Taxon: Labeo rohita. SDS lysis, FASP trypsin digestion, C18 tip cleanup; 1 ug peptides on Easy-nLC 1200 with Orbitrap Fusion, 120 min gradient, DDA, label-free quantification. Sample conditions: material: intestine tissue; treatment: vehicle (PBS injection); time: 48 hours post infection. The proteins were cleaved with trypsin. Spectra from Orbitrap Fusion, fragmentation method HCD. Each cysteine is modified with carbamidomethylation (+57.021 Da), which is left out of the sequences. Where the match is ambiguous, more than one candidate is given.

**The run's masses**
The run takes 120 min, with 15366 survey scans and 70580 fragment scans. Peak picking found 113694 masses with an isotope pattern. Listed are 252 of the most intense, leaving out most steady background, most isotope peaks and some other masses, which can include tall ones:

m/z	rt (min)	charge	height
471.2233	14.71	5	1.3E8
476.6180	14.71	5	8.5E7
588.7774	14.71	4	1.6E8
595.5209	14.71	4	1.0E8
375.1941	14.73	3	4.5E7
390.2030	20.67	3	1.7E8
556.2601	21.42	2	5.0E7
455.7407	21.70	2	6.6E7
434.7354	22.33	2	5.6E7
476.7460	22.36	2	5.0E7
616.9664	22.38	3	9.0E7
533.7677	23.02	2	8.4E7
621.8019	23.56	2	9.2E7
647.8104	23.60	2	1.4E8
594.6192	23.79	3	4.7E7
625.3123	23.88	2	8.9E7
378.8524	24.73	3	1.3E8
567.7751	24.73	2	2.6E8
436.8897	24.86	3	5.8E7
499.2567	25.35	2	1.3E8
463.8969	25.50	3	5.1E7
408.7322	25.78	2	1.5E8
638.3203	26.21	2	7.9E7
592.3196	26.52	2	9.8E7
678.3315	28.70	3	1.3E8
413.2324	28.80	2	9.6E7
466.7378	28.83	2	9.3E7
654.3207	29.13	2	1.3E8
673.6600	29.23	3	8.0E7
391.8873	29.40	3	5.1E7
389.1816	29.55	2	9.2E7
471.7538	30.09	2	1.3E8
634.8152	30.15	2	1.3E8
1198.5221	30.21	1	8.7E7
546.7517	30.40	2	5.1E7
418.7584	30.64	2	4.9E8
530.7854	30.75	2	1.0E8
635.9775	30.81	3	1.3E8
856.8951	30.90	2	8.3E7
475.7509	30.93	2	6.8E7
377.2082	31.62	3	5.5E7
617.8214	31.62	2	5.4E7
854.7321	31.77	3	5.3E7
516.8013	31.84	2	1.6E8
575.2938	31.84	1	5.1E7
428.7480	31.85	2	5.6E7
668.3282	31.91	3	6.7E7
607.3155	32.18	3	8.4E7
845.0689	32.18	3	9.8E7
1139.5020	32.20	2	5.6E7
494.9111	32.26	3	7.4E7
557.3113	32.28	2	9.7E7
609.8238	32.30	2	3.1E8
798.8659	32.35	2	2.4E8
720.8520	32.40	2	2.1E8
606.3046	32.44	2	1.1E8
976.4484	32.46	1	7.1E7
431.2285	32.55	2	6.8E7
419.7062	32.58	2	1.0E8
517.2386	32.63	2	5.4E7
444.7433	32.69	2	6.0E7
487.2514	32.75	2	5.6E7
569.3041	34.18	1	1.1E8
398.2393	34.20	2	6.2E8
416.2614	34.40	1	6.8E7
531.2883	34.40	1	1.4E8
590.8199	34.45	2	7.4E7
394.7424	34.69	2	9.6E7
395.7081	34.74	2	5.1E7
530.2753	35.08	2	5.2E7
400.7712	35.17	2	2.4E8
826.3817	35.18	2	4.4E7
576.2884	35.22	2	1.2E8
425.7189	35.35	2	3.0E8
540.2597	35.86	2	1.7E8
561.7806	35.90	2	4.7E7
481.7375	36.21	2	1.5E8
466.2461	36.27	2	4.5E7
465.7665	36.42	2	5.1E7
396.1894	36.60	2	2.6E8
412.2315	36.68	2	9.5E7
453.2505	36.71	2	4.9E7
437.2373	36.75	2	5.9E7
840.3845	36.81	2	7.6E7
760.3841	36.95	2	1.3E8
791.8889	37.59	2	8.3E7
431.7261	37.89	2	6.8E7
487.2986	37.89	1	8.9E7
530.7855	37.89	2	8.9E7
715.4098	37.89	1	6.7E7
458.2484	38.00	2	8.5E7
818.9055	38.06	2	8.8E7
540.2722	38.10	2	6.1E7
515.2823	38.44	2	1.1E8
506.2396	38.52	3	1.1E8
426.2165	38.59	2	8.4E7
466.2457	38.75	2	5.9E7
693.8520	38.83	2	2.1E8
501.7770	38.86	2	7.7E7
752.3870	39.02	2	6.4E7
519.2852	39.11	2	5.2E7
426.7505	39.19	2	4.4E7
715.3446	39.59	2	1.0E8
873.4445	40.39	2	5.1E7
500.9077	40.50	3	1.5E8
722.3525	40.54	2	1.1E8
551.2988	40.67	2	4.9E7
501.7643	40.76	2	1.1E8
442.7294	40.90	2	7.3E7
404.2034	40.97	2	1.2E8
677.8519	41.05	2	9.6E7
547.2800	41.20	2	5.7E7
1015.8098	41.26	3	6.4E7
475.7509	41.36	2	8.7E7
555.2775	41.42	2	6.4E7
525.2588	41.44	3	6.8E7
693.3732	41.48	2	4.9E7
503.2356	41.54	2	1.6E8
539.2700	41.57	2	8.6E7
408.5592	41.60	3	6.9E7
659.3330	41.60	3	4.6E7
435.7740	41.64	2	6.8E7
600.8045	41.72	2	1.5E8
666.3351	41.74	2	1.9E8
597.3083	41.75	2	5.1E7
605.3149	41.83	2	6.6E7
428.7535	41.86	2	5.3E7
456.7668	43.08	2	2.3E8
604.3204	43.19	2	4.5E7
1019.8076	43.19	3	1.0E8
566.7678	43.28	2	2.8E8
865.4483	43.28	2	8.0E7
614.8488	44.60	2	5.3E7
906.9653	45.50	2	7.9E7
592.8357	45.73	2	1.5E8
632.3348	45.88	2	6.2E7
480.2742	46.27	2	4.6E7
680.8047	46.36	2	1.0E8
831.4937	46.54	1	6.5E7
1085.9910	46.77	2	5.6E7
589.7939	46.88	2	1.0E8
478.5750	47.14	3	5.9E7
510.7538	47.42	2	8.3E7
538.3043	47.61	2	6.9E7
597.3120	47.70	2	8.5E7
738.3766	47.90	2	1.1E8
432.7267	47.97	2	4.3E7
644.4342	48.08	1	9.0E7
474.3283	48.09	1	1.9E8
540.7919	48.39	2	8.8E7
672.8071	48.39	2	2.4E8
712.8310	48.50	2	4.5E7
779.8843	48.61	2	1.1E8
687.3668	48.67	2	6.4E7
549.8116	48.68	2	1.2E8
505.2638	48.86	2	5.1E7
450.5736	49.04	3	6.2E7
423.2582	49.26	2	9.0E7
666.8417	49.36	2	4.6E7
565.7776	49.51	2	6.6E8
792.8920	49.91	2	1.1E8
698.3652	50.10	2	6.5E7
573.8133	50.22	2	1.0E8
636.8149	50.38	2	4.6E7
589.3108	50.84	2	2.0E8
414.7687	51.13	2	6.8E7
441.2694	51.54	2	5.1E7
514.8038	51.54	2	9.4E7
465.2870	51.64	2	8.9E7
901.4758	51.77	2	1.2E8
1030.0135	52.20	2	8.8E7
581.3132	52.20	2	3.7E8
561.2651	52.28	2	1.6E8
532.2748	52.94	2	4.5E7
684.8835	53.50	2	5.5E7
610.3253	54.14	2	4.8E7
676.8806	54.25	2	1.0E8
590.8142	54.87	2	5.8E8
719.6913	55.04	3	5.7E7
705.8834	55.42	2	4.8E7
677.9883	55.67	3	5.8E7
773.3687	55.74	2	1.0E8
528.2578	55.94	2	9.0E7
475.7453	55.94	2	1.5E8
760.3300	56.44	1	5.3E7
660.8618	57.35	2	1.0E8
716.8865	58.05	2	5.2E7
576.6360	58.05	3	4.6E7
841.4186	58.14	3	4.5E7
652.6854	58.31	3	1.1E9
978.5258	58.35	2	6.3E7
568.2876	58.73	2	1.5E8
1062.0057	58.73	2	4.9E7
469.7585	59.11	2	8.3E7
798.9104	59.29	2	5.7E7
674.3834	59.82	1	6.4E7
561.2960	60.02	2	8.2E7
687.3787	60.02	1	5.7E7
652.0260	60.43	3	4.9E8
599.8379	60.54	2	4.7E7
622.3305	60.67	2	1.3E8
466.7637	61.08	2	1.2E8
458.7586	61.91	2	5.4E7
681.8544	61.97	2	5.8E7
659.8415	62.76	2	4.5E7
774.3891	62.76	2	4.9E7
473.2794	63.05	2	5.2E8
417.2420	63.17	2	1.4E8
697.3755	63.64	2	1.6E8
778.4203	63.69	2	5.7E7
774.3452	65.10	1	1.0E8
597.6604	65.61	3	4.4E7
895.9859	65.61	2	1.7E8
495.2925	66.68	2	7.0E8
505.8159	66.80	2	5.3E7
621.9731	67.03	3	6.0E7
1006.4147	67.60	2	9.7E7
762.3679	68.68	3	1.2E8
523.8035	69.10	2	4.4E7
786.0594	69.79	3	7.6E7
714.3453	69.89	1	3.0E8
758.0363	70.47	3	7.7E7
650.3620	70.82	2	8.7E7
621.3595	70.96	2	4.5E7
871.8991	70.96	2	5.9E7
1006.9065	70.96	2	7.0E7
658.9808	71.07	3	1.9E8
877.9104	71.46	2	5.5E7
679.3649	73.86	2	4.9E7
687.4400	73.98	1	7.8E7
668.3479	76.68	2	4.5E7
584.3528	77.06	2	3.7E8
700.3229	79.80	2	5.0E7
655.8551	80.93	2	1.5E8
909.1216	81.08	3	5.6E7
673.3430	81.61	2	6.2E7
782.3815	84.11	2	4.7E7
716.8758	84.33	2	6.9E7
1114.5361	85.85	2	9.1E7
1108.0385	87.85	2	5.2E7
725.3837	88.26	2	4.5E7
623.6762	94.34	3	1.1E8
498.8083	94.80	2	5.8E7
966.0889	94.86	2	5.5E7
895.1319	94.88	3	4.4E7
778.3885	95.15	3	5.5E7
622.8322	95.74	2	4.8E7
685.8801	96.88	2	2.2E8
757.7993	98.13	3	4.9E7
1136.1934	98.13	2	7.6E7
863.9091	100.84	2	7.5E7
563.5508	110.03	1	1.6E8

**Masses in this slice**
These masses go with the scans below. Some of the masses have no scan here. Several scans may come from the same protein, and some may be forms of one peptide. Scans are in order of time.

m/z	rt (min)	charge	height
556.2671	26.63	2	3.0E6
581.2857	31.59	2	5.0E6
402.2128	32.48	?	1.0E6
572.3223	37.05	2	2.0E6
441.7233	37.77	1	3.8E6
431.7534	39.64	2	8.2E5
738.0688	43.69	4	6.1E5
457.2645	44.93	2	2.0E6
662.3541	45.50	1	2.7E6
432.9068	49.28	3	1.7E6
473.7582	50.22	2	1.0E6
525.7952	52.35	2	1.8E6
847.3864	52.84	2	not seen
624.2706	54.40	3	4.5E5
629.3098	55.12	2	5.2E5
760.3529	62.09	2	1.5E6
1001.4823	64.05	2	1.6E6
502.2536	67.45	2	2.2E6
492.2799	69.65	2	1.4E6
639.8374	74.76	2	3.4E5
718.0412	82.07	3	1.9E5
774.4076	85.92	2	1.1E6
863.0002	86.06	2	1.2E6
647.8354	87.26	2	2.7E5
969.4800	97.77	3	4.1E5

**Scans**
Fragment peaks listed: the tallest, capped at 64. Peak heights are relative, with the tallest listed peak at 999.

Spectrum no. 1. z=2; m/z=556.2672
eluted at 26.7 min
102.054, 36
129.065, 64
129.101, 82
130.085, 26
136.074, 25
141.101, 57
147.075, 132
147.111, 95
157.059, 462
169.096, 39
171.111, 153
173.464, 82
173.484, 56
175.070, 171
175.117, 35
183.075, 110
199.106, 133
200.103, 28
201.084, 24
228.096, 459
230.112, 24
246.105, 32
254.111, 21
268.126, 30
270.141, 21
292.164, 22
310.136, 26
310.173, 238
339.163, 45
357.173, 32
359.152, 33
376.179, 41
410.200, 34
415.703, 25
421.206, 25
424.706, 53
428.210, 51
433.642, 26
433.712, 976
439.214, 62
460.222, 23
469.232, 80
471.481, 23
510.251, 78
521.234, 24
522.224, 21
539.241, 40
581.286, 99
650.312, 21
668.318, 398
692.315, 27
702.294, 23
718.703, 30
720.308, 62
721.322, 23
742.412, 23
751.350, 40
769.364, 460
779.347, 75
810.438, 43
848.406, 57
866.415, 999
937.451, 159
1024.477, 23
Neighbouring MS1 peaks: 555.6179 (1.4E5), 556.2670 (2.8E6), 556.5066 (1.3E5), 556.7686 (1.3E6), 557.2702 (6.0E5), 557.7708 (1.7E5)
Putative peptide: SSAPTSAAEYK (99%)
What each peak is: 102.054 is Imm-E, 129.101 is y1-H2O, 130.085 is y1-NH3, 136.074 is Imm-Y, 141.101 is internal AP-CO, 147.075 is a2, 147.111 is y1, 157.059 is b2-H2O, 169.096 is internal AP, 171.111 is internal PT-CO, 175.070 is b2, 183.075 is internal AE-H2O, 199.106 is internal PT, 201.084 is internal AE, 228.096 is b3-H2O, 230.112 is internal SAA, 246.105 is b3, 270.141 is internal APT, 292.164 is y2-H2O, 310.173 is y2, 357.173 is internal SAPT, 359.152 is internal SAAE, 376.179 is y7-H2O^2+, 421.206 is y3-H2O, 424.706 is y8-H2O^2+, 428.210 is internal PTSAA, 433.712 is y8^2+, 439.214 is y3, 460.222 is y9-H2O^2+, 469.232 is y9^2+, 510.251 is y4, 581.286 is y5, 650.312 is y6-H2O, 668.318 is y6, 751.350 is y7-H2O, 769.364 is y7, 848.406 is y8-H2O, 866.415 is y8, 937.451 is y9, 1024.477 is y10

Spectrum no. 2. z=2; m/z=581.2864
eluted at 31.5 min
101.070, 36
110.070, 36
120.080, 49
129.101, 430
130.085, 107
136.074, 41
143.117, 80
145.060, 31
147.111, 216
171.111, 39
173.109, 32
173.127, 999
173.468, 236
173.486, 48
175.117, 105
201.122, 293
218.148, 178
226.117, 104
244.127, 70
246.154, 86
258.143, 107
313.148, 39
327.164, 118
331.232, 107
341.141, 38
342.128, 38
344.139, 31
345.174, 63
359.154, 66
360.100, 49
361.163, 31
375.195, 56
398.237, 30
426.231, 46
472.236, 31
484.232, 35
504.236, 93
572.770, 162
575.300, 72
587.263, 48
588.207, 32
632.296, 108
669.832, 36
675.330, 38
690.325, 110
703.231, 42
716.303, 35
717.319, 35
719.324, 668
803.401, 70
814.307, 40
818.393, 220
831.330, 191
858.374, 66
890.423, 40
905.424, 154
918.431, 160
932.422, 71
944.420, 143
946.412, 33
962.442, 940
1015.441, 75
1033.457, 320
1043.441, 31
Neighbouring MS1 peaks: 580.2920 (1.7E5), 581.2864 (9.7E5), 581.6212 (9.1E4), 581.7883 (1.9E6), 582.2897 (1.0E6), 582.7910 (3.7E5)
Putative peptide: KDDIDEDIAK (99%)
What each peak is: 129.101 is y1-H2O, 130.085 is y1-NH3, 147.111 is y1, 201.122 is y2-NH3, 218.148 is y2, 226.117 is b2-H2O, 244.127 is b2, 331.232 is y3, 341.141 is b3-H2O, 342.128 is b3-NH3, 359.154 is b3, 360.100 is internal DED, 472.236 is b4, 572.770 is precursor-NH3^2+, 575.300 is y5, 587.263 is b5, 690.325 is y6, 716.303 is b6, 803.401 is y7, 814.307 is b7-NH3, 831.330 is b7, 918.431 is y8, 944.420 is b8, 1015.441 is b9, 1033.457 is y9
Further peaks fit a co-eluting peptide: SLGSVSQEEAR, charge 2, m/z 581.79; its peaks: 175.117 is y1, 246.154 is y2, 258.143 is b3, 345.174 is b4, 375.195 is y3, 504.236 is y4, 632.296 is y5, 719.324 is y6, 818.393 is y7, 905.424 is y8, 962.442 is y9

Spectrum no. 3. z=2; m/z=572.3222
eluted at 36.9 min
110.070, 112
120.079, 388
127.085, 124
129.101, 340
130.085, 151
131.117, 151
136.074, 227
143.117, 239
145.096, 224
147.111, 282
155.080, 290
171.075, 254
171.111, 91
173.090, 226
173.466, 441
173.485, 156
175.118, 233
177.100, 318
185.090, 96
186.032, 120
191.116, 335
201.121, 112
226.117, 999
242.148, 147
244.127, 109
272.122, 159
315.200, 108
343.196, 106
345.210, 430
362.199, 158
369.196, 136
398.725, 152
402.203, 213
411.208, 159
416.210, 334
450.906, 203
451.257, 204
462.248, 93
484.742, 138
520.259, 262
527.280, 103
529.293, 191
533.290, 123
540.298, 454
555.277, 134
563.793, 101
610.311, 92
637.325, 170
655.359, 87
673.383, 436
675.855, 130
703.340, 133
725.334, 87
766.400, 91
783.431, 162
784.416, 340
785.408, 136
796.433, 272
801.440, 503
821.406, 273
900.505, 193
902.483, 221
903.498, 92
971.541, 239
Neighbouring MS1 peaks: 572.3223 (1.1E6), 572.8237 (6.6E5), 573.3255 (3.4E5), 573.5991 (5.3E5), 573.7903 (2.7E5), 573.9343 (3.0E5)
Putative peptide: ATAVQTPLSQK (99%)
What each peak is: 129.101 is y1-H2O, 130.085 is y1-NH3, 145.096 is a2, 147.111 is y1, 155.080 is b2-H2O, 173.090 is b2, 226.117 is b3-H2O, 244.127 is b3, 315.200 is a4, 343.196 is b4, 362.199 is y3, 555.277 is b6-NH3, 673.383 is y6, 783.431 is y7-H2O, 784.416 is y7-NH3, 801.440 is y7, 900.505 is y8, 971.541 is y9

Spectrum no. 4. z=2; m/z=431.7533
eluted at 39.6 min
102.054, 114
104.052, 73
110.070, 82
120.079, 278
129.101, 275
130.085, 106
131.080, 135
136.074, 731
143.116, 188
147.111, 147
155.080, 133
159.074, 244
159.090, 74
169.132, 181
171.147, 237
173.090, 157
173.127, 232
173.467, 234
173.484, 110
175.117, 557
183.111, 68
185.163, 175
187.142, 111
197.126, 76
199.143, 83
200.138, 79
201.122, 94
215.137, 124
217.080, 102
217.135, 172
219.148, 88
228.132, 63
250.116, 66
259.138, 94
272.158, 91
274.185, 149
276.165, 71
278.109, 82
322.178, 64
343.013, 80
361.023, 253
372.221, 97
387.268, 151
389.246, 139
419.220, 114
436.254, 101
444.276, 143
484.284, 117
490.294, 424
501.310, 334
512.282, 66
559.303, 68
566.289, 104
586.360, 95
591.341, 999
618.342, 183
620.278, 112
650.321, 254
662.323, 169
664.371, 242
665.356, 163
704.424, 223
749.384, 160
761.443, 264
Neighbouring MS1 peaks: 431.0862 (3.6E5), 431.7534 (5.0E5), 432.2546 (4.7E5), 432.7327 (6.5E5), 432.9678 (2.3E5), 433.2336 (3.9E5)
Putative peptide: TGLTTLTR (99%)
What each peak is: 131.080 is a2, 159.074 is b2, 175.117 is y1, 259.138 is y2-NH3, 272.158 is b3, 276.165 is y2, 372.221 is y3-NH3, 389.246 is y3, 490.294 is y4, 591.341 is y5, 704.424 is y6, 761.443 is y7

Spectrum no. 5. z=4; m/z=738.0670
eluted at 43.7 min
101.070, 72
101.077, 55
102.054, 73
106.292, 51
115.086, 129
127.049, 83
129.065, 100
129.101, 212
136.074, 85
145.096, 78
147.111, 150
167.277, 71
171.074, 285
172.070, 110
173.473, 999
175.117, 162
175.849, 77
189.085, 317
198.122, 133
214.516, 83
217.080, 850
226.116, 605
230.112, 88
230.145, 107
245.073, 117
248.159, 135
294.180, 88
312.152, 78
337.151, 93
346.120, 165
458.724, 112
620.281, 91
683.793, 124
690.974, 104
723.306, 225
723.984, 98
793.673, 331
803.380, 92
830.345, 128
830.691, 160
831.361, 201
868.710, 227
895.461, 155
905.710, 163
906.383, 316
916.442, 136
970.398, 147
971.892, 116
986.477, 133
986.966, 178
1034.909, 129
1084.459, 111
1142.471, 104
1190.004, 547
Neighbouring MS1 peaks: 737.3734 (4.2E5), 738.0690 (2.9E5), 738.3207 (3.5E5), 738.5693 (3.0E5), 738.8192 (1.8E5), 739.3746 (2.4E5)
Putative peptide: TDEPQPDVKEEAEDEEDKEEETETK (90%)
What each peak is: 101.070 is Imm-Q, 102.054 is Imm-E, 129.101 is y1-H2O, 147.111 is y1, 189.085 is a2, 217.080 is b2, 230.145 is y2-H2O, 248.159 is y2, 312.152 is internal PDV, 346.120 is b3, 683.793 is y11^2+, 793.673 is y20^3+, 868.710 is y22^3+, 970.398 is y16^2+, 1190.004 is y20^2+

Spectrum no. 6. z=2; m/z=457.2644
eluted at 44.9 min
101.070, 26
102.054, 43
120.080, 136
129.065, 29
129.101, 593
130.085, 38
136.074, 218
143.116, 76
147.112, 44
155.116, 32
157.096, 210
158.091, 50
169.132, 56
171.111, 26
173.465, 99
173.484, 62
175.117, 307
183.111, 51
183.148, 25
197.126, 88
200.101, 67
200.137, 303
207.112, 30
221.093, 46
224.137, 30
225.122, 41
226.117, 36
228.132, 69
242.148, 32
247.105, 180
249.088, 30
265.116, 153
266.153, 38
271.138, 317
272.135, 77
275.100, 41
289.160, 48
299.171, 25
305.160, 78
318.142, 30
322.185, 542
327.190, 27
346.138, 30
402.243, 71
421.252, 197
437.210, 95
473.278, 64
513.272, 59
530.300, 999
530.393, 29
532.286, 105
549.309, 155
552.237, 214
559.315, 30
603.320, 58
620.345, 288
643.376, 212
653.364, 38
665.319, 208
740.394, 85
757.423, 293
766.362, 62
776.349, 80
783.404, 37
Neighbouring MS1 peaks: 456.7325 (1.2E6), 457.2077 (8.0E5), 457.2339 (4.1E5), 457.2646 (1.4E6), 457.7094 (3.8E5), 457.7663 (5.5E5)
Putative peptide: GVNIGALNR (99%)
What each peak is: 101.070 is internal GA-CO, 129.065 is internal GA, 129.101 is a2, 143.116 is internal IG-CO, 157.096 is b2, 158.091 is y1-NH3, 171.111 is internal IG, 175.117 is y1, 200.137 is internal NI-CO, 228.132 is internal NI, 242.148 is internal IGA, 271.138 is b3, 272.135 is y2-NH3, 289.160 is y2, 299.171 is internal ALN, 402.243 is y3, 473.278 is y4, 513.272 is y5-NH3, 530.300 is y5, 643.376 is y6, 740.394 is y7-NH3, 757.423 is y7

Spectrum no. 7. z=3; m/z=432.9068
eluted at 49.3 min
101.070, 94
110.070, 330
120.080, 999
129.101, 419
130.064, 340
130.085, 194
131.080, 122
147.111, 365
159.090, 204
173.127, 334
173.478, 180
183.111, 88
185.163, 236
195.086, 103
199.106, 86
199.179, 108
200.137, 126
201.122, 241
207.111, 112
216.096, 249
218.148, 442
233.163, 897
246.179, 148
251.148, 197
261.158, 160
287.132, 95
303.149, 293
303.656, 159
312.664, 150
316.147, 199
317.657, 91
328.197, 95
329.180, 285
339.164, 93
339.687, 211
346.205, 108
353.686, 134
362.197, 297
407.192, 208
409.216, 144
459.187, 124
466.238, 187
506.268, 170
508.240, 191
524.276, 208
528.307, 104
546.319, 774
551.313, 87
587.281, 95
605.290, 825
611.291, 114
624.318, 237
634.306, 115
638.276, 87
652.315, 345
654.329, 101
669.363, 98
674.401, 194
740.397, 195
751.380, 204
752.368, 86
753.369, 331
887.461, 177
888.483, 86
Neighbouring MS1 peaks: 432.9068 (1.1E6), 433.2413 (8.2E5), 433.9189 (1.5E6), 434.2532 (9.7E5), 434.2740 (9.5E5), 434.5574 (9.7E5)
Putative peptide: GTLHGWVLSQAK (99%)
What each peak is: 101.070 is Imm-Q, 110.070 is Imm-H, 129.101 is y1-H2O, 130.085 is y1-NH3, 131.080 is a2, 147.111 is y1, 159.090 is Imm-W, 200.137 is y2-H2O, 201.122 is y2-NH3, 218.148 is y2, 287.132 is internal SQA, 317.657 is b6-H2O^2+, 328.197 is y3-H2O, 329.180 is y3-NH3, 346.205 is y3, 409.216 is b4, 466.238 is b5, 528.307 is y5-H2O, 546.319 is y5, 624.318 is a6, 634.306 is b6-H2O, 652.315 is b6, 751.380 is b7, 888.483 is y8

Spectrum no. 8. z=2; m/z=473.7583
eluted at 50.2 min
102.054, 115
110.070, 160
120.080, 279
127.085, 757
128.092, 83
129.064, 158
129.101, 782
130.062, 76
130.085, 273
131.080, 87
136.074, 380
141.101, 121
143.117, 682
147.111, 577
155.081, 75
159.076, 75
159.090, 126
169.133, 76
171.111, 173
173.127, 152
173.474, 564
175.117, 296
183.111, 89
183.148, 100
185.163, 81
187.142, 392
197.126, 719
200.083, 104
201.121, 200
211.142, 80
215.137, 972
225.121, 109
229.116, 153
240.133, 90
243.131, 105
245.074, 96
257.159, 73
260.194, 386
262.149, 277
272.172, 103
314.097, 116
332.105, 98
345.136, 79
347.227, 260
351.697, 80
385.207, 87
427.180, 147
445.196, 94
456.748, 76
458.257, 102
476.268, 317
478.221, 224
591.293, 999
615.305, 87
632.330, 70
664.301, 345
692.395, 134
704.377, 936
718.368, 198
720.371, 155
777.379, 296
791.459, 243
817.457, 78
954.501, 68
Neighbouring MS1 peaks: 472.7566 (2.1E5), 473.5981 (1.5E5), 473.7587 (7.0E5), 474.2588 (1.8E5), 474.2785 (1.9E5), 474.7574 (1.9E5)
Putative peptide: EILDESLK (99%)
What each peak is: 102.054 is a1, 129.101 is y1-H2O, 130.085 is y1-NH3, 147.111 is y1, 215.137 is a2, 225.121 is b2-H2O, 243.131 is b2, 260.194 is y2, 314.097 is internal DES-H2O, 332.105 is internal DES, 347.227 is y3, 458.257 is y4-H2O, 476.268 is y4, 591.293 is y5, 704.377 is y6, 817.457 is y7

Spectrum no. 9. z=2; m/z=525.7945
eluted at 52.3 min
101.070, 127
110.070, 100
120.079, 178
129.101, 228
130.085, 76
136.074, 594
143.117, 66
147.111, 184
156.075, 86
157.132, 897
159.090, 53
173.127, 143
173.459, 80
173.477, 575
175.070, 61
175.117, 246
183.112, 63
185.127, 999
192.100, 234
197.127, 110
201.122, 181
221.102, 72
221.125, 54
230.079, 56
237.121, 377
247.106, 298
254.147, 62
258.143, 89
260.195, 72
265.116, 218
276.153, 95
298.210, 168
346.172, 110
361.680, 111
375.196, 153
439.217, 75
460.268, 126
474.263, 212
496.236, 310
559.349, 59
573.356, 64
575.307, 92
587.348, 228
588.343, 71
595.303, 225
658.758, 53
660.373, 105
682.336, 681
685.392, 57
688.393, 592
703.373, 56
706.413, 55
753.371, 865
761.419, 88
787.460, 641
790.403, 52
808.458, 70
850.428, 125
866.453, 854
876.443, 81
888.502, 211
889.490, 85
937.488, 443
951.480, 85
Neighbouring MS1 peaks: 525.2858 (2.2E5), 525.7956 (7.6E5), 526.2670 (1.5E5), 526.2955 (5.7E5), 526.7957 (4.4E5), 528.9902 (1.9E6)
Putative peptide: LALASVGYEK (99%)
What each peak is: 129.101 is y1-H2O, 130.085 is y1-NH3, 136.074 is Imm-Y, 147.111 is y1, 157.132 is a2, 185.127 is b2, 258.143 is y2-H2O, 276.153 is y2, 298.210 is b3, 439.217 is y3, 496.236 is y4, 595.303 is y5, 682.336 is y6, 753.371 is y7, 866.453 is y8, 937.488 is y9
Further peaks fit a co-eluting peptide: YTVTLVAER, charge 2, m/z 526.29; its peaks: 175.117 is y1, 265.116 is b2, 375.196 is y3, 474.263 is y4, 587.348 is y5, 688.393 is y6, 787.460 is y7, 888.502 is y8

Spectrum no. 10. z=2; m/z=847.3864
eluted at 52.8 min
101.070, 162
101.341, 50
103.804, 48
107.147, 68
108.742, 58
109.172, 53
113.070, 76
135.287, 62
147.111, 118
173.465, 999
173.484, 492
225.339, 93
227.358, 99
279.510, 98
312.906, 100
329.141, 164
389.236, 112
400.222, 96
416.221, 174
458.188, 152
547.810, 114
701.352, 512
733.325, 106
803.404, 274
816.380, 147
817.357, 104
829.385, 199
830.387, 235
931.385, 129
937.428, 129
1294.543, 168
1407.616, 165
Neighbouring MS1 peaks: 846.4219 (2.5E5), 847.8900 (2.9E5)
Putative peptide: ASQLDTFDDPSTPSGR (90%)
What each peak is: 101.070 is Imm-Q, 416.221 is y4, 701.352 is y7, 816.380 is y8, 1294.543 is y12, 1407.616 is y13

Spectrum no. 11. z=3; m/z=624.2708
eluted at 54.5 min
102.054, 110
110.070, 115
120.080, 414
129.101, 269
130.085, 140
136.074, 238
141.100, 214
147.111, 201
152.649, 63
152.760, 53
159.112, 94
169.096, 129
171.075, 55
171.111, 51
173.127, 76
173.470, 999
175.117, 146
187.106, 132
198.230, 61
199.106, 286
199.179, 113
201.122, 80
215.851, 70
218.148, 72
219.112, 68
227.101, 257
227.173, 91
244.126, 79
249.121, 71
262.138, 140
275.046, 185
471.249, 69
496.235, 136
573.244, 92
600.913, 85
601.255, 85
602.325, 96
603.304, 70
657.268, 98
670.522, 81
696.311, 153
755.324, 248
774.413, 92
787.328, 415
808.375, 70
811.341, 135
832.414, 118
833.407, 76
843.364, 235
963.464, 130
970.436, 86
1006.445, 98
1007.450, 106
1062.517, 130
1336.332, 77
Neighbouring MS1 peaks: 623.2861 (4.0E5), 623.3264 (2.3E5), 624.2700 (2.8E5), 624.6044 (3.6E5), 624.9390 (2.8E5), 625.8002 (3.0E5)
Putative peptide: APEPM(+15.99)GEHYFAESFDK (90%)
What each peak is: 102.054 is Imm-E, 110.070 is Imm-H, 120.080 is Imm-F, 129.101 is y1-H2O, 130.085 is y1-NH3, 136.074 is Imm-Y, 141.100 is a2, 147.111 is y1, 169.096 is b2, 244.126 is y2-H2O, 262.138 is y2, 496.235 is y4, 696.311 is y6, 755.324 is y13-CH4SO^2+, 787.328 is y13^2+, 1006.445 is y8, 1007.450 is y8 isotope

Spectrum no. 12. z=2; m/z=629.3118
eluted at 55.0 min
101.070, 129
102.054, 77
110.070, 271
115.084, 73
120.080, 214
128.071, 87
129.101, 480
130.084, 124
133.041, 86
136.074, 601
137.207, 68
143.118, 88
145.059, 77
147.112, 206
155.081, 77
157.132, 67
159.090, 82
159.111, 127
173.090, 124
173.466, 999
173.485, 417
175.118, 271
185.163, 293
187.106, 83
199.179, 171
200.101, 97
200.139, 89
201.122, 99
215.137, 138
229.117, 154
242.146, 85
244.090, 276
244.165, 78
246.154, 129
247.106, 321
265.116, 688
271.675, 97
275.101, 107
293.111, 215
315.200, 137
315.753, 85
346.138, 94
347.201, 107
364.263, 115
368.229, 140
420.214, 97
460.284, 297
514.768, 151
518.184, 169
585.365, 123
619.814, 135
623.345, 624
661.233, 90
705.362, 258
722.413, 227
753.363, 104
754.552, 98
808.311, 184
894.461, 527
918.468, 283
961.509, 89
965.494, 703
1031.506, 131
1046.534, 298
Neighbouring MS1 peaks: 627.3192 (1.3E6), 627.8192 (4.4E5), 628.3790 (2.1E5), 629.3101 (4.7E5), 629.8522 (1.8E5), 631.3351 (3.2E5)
Putative peptide: EYAGDVYLTAR (99%)
What each peak is: 102.054 is a1, 136.074 is Imm-Y, 175.118 is y1, 244.090 is internal AGD, 246.154 is y2, 265.116 is a2, 275.101 is b2-H2O, 293.111 is b2, 346.138 is b3-H2O, 347.201 is y3, 460.284 is y4, 518.184 is b5-H2O, 623.345 is y5, 722.413 is y6, 894.461 is y8, 965.494 is y9

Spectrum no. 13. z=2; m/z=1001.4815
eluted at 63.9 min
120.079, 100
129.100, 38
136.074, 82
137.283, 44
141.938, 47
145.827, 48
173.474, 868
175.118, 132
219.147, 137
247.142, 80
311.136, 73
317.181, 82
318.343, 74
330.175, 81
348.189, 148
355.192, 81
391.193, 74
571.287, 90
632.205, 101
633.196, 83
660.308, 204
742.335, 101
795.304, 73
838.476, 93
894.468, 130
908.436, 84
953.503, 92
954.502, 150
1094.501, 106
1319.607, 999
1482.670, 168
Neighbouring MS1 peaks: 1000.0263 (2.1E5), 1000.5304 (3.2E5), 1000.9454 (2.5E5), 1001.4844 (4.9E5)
Putative peptide: FVTATYPQGEEQAEYLR (90%)
What each peak is: 120.079 is Imm-F, 136.074 is Imm-Y, 175.118 is y1, 219.147 is a2, 247.142 is b2, 330.175 is b3-H2O, 348.189 is b3, 660.308 is y11^2+, 908.436 is b8, 1094.501 is b10, 1319.607 is y11, 1482.670 is y12

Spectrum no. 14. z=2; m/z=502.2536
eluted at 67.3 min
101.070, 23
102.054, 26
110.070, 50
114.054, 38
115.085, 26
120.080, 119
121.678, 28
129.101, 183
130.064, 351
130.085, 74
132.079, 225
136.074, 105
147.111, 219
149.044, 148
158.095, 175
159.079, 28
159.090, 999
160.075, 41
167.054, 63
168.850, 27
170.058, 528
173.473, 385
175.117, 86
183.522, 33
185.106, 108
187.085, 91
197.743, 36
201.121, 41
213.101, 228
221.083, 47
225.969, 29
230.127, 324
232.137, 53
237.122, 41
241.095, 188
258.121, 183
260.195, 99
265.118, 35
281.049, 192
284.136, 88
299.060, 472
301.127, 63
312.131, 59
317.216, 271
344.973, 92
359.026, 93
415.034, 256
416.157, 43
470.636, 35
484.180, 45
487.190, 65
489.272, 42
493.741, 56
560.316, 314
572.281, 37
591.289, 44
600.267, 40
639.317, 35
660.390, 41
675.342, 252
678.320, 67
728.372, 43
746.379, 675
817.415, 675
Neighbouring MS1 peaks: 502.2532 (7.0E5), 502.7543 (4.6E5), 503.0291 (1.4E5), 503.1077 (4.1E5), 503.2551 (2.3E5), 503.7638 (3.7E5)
Putative peptide: WAADGWGLK (99%)
What each peak is: 129.101 is y1-H2O, 130.085 is y1-NH3, 147.111 is y1, 159.090 is Imm-W, 230.127 is a2, 258.121 is b2, 260.195 is y2, 301.127 is internal GWG, 317.216 is y3, 416.157 is internal DGWG, 493.741 is precursor-NH3^2+, 560.316 is y5, 675.342 is y6, 728.372 is y7-H2O, 746.379 is y7, 817.415 is y8

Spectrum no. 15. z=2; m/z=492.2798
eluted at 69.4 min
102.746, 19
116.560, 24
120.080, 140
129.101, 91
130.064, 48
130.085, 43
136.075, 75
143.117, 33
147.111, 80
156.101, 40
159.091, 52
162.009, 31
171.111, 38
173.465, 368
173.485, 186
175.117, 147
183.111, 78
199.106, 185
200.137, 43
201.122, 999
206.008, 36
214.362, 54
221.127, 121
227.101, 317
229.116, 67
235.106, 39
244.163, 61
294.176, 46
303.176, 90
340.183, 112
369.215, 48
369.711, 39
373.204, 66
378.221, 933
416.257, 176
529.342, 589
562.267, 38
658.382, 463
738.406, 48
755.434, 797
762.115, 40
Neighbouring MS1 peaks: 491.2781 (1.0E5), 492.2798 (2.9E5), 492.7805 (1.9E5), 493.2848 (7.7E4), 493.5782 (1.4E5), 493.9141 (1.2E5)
Putative peptide: DLPELLQR (99%)
What each peak is: 175.117 is y1, 199.106 is internal PE-CO, 201.122 is a2, 227.101 is internal PE, 229.116 is b2, 303.176 is y2, 340.183 is internal LPE, 369.215 is y6-H2O^2+, 369.711 is y6-NH3^2+, 378.221 is y6^2+, 416.257 is y3, 529.342 is y4, 658.382 is y5, 738.406 is y6-NH3, 755.434 is y6

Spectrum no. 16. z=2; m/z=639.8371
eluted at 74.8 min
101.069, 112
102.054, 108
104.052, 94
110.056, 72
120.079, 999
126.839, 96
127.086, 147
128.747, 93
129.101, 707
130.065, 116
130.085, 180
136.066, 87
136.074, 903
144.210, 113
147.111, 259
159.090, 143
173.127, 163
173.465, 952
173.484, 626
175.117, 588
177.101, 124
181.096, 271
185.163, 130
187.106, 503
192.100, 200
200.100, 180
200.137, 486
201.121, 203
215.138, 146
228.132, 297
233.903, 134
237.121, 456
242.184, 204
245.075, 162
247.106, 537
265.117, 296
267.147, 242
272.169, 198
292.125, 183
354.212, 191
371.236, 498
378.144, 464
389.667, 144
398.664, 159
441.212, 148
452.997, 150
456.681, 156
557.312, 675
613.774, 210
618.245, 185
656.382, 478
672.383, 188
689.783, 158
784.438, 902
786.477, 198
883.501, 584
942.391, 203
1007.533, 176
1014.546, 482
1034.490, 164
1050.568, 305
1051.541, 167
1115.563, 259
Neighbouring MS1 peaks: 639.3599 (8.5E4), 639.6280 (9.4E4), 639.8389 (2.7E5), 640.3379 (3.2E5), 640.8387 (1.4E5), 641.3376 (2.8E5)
Putative peptide: YTMVQVWPVR (99%)
What each peak is: 101.069 is Imm-Q, 104.052 is Imm-M, 136.074 is Imm-Y, 159.090 is Imm-W, 175.117 is y1, 237.121 is a2, 247.106 is b2-H2O, 265.117 is b2, 354.212 is y3-NH3, 371.236 is y3, 378.144 is b3-H2O, 557.312 is y4, 656.382 is y5, 784.438 is y6, 883.501 is y7, 1014.546 is y8

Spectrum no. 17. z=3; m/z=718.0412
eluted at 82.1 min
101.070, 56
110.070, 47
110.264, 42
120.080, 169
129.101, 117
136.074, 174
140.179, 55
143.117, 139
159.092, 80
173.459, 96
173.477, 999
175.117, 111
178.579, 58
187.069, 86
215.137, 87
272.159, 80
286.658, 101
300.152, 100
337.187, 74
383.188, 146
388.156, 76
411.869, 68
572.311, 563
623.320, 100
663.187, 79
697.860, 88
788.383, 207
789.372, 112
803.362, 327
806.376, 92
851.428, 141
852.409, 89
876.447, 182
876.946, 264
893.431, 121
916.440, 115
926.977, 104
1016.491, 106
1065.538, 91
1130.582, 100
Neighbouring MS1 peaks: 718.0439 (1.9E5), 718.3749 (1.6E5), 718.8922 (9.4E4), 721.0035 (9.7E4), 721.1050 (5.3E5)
Putative peptide: EGLTPLFHQLDITDPNSVR (90%)
What each peak is: 101.070 is Imm-Q, 110.070 is Imm-H, 120.080 is Imm-F, 175.117 is y1, 187.069 is b2, 272.159 is a3, 286.658 is y5^2+, 300.152 is b3, 383.188 is b4-H2O, 572.311 is y5, 623.320 is internal PLFHQ, 788.383 is y7, 876.447 is y15^2+, 876.946 is y15^2+ isotope, 926.977 is y16^2+, 1016.491 is y9

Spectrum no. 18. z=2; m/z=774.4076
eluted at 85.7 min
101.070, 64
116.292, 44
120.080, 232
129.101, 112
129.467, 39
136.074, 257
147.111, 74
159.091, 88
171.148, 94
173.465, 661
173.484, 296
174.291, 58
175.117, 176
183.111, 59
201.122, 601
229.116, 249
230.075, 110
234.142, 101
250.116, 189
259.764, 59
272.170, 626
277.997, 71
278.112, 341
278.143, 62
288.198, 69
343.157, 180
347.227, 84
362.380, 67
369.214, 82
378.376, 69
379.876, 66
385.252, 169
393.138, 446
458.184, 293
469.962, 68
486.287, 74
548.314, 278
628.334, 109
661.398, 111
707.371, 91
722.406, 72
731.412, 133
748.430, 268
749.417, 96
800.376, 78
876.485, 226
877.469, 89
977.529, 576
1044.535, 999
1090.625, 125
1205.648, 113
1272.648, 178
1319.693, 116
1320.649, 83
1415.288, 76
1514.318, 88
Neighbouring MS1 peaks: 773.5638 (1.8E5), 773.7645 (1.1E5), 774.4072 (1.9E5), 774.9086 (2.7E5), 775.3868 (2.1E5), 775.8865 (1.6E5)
Putative peptide: DINDLTQSIYIPR (99%)
What each peak is: 101.070 is Imm-Q, 136.074 is Imm-Y, 175.117 is y1, 201.122 is a2, 229.116 is b2, 230.075 is internal ND, 272.170 is y2, 343.157 is b3, 385.252 is y3, 458.184 is b4, 548.314 is y4, 661.398 is y5, 731.412 is y6-NH3, 748.430 is y6, 800.376 is b7, 876.485 is y7, 977.529 is y8, 1090.625 is y9, 1205.648 is y10, 1319.693 is y11

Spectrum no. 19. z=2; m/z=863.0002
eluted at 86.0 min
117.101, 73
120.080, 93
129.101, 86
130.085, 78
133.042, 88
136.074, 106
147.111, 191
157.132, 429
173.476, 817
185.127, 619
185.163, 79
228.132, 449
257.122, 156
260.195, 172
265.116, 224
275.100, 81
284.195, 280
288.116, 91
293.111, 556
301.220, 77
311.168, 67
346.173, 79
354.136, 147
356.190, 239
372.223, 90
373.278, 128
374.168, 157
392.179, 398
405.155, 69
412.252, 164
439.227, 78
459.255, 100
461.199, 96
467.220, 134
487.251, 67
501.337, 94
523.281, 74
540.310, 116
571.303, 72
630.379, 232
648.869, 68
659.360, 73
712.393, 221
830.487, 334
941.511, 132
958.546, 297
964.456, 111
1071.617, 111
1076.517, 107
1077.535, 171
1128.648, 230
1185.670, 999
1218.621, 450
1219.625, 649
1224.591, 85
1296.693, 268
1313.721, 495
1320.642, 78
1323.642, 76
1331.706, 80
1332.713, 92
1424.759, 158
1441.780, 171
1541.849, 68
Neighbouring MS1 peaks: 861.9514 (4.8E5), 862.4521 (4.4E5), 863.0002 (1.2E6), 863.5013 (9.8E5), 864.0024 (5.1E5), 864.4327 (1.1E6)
Putative peptide: AIVQQGGLQSIEQLIK (99%)
What each peak is: 129.101 is y1-H2O, 130.085 is y1-NH3, 147.111 is y1, 157.132 is a2, 185.127 is b2, 228.132 is internal VQ, 257.122 is internal QQ, 260.195 is y2, 284.195 is b3, 356.190 is internal VQQ, 373.278 is y3, 412.252 is b4, 501.337 is y4, 523.281 is b5-NH3, 540.310 is b5, 630.379 is y5, 712.393 is y13-H2O^2+, 830.487 is y7, 941.511 is y8-NH3, 958.546 is y8, 1128.648 is y10, 1185.670 is y11, 1296.693 is y12-NH3, 1313.721 is y12, 1424.759 is y13-NH3, 1441.780 is y13

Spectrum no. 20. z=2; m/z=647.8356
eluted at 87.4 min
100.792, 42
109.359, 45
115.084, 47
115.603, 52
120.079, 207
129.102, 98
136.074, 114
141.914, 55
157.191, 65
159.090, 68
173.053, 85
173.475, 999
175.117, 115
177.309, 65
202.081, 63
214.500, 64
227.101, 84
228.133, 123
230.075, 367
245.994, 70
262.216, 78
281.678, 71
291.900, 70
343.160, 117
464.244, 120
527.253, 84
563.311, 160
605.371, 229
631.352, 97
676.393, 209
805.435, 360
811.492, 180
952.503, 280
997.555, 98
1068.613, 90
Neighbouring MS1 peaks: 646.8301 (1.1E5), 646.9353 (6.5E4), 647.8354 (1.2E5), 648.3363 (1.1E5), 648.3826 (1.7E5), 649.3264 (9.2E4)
Putative peptide: DNLFELVTTSR (99%)
What each peak is: 120.079 is Imm-F, 175.117 is y1, 202.081 is a2, 230.075 is b2, 343.160 is b3, 464.244 is y4, 563.311 is y5, 676.393 is y6, 805.435 is y7, 952.503 is y8

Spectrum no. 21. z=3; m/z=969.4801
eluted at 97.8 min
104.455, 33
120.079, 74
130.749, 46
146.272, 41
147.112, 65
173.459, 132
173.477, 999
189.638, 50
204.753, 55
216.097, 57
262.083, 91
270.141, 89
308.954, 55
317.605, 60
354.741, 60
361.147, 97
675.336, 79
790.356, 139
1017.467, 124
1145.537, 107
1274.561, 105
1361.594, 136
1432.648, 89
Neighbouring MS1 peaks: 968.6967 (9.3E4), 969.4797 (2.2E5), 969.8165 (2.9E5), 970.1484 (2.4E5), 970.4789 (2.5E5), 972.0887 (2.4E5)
Putative peptide: TCVLFNVGALASQIASEQNLDNDEGLK (90%)
What each peak is: 120.079 is Imm-F, 147.112 is y1, 262.083 is b2, 361.147 is b3, 675.336 is y6, 790.356 is y7, 1017.467 is y9, 1145.537 is y10, 1274.561 is y11, 1361.594 is y12, 1432.648 is y13

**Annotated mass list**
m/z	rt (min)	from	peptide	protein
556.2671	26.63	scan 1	SSAPTSAAEYK	Calnexin (A0A498N4K6)
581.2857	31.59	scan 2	KDDIDEDIAK	Calnexin (A0A498N4K6)
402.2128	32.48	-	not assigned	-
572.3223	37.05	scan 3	ATAVQTPLSQK	Programmed cell death 6-interacting protein (A0A498NAQ7)
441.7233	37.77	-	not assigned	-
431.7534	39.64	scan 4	TGLTTLTR	carbonyl reductase (NADPH) (A0ABQ8MZF4)
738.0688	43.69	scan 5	TDEPQPDVKEEAEDEEDKEEETETK	Calnexin (A0A498N4K6)
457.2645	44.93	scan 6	GVNIGALNR	H(+)-transporting two-sector ATPase (A0ABQ8LFA2)
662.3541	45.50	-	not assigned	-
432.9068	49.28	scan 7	GTLHGWVLSQAK	Calnexin (A0A498N4K6)
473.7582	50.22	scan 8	EILDESLK	Programmed cell death 6-interacting protein (A0A498NAQ7)
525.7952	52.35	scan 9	LALASVGYEK	Programmed cell death 6-interacting protein (A0A498NAQ7)
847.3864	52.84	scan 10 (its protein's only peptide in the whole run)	ASQLDTFDDPSTPSGR	Hook-like protein (A0A498MXJ8) (rests on one peptide)
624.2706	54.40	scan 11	APEPM(+15.99)GEHYFAESFDK	Calnexin (A0A498N4K6)
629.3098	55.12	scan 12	EYAGDVYLTAR	carbonyl reductase (NADPH) (A0ABQ8MZF4)
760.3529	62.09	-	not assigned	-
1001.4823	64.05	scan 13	FVTATYPQGEEQAEYLR	Programmed cell death 6-interacting protein (A0A498NAQ7)
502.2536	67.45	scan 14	WAADGWGLK	Calnexin (A0A498N4K6)
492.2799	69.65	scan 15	DLPELLQR	Programmed cell death 6-interacting protein (A0A498NAQ7)
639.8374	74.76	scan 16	YTMVQVWPVR	H(+)-transporting two-sector ATPase (A0ABQ8LFA2)
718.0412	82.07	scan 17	EGLTPLFHQLDITDPNSVR	carbonyl reductase (NADPH) (A0ABQ8MZF4)
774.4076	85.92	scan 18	DINDLTQSIYIPR	H(+)-transporting two-sector ATPase (A0ABQ8LFA2)
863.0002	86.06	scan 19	AIVQQGGLQSIEQLIK	Programmed cell death 6-interacting protein (A0A498NAQ7)
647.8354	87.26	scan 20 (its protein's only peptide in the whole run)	DNLFELVTTSR	Pleckstrin homology domain-containing family A member 1 (A0ABQ8M707) (rests on one peptide)
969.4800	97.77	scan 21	TCVLFNVGALASQIASEQNLDNDEGLK	Programmed cell death 6-interacting protein (A0A498NAQ7)

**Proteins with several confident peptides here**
- Scans 1, 2, 5, 7, 11 and 14: 6 peptides of Calnexin (ROHU_036648, A0A498N4K6). These scans cover residues 560-597, 948-956, 1006-1016 and 1018-1042 of its 1088 residues.
- Scans 3, 8, 9, 13, 15, 19 and 21: 7 peptides of Programmed cell death 6-interacting protein (ROHU_020734, A0A498NAQ7). These scans cover residues 556-572, 640-676, 869-879, 952-975 and 978-985 of its 1400 residues.
- Scans 4, 12 and 17: 3 peptides of carbonyl reductase (NADPH) (H4Q32_004902, A0ABQ8MZF4). These scans cover residues 27-37, 52-70 and 162-169 of its 865 residues.
- Scans 6, 16 and 18: 3 peptides of H(+)-transporting two-sector ATPase (H4Q32_020190, A0ABQ8LFA2). These scans cover residues 108-129 and 203-212 of its 617 residues.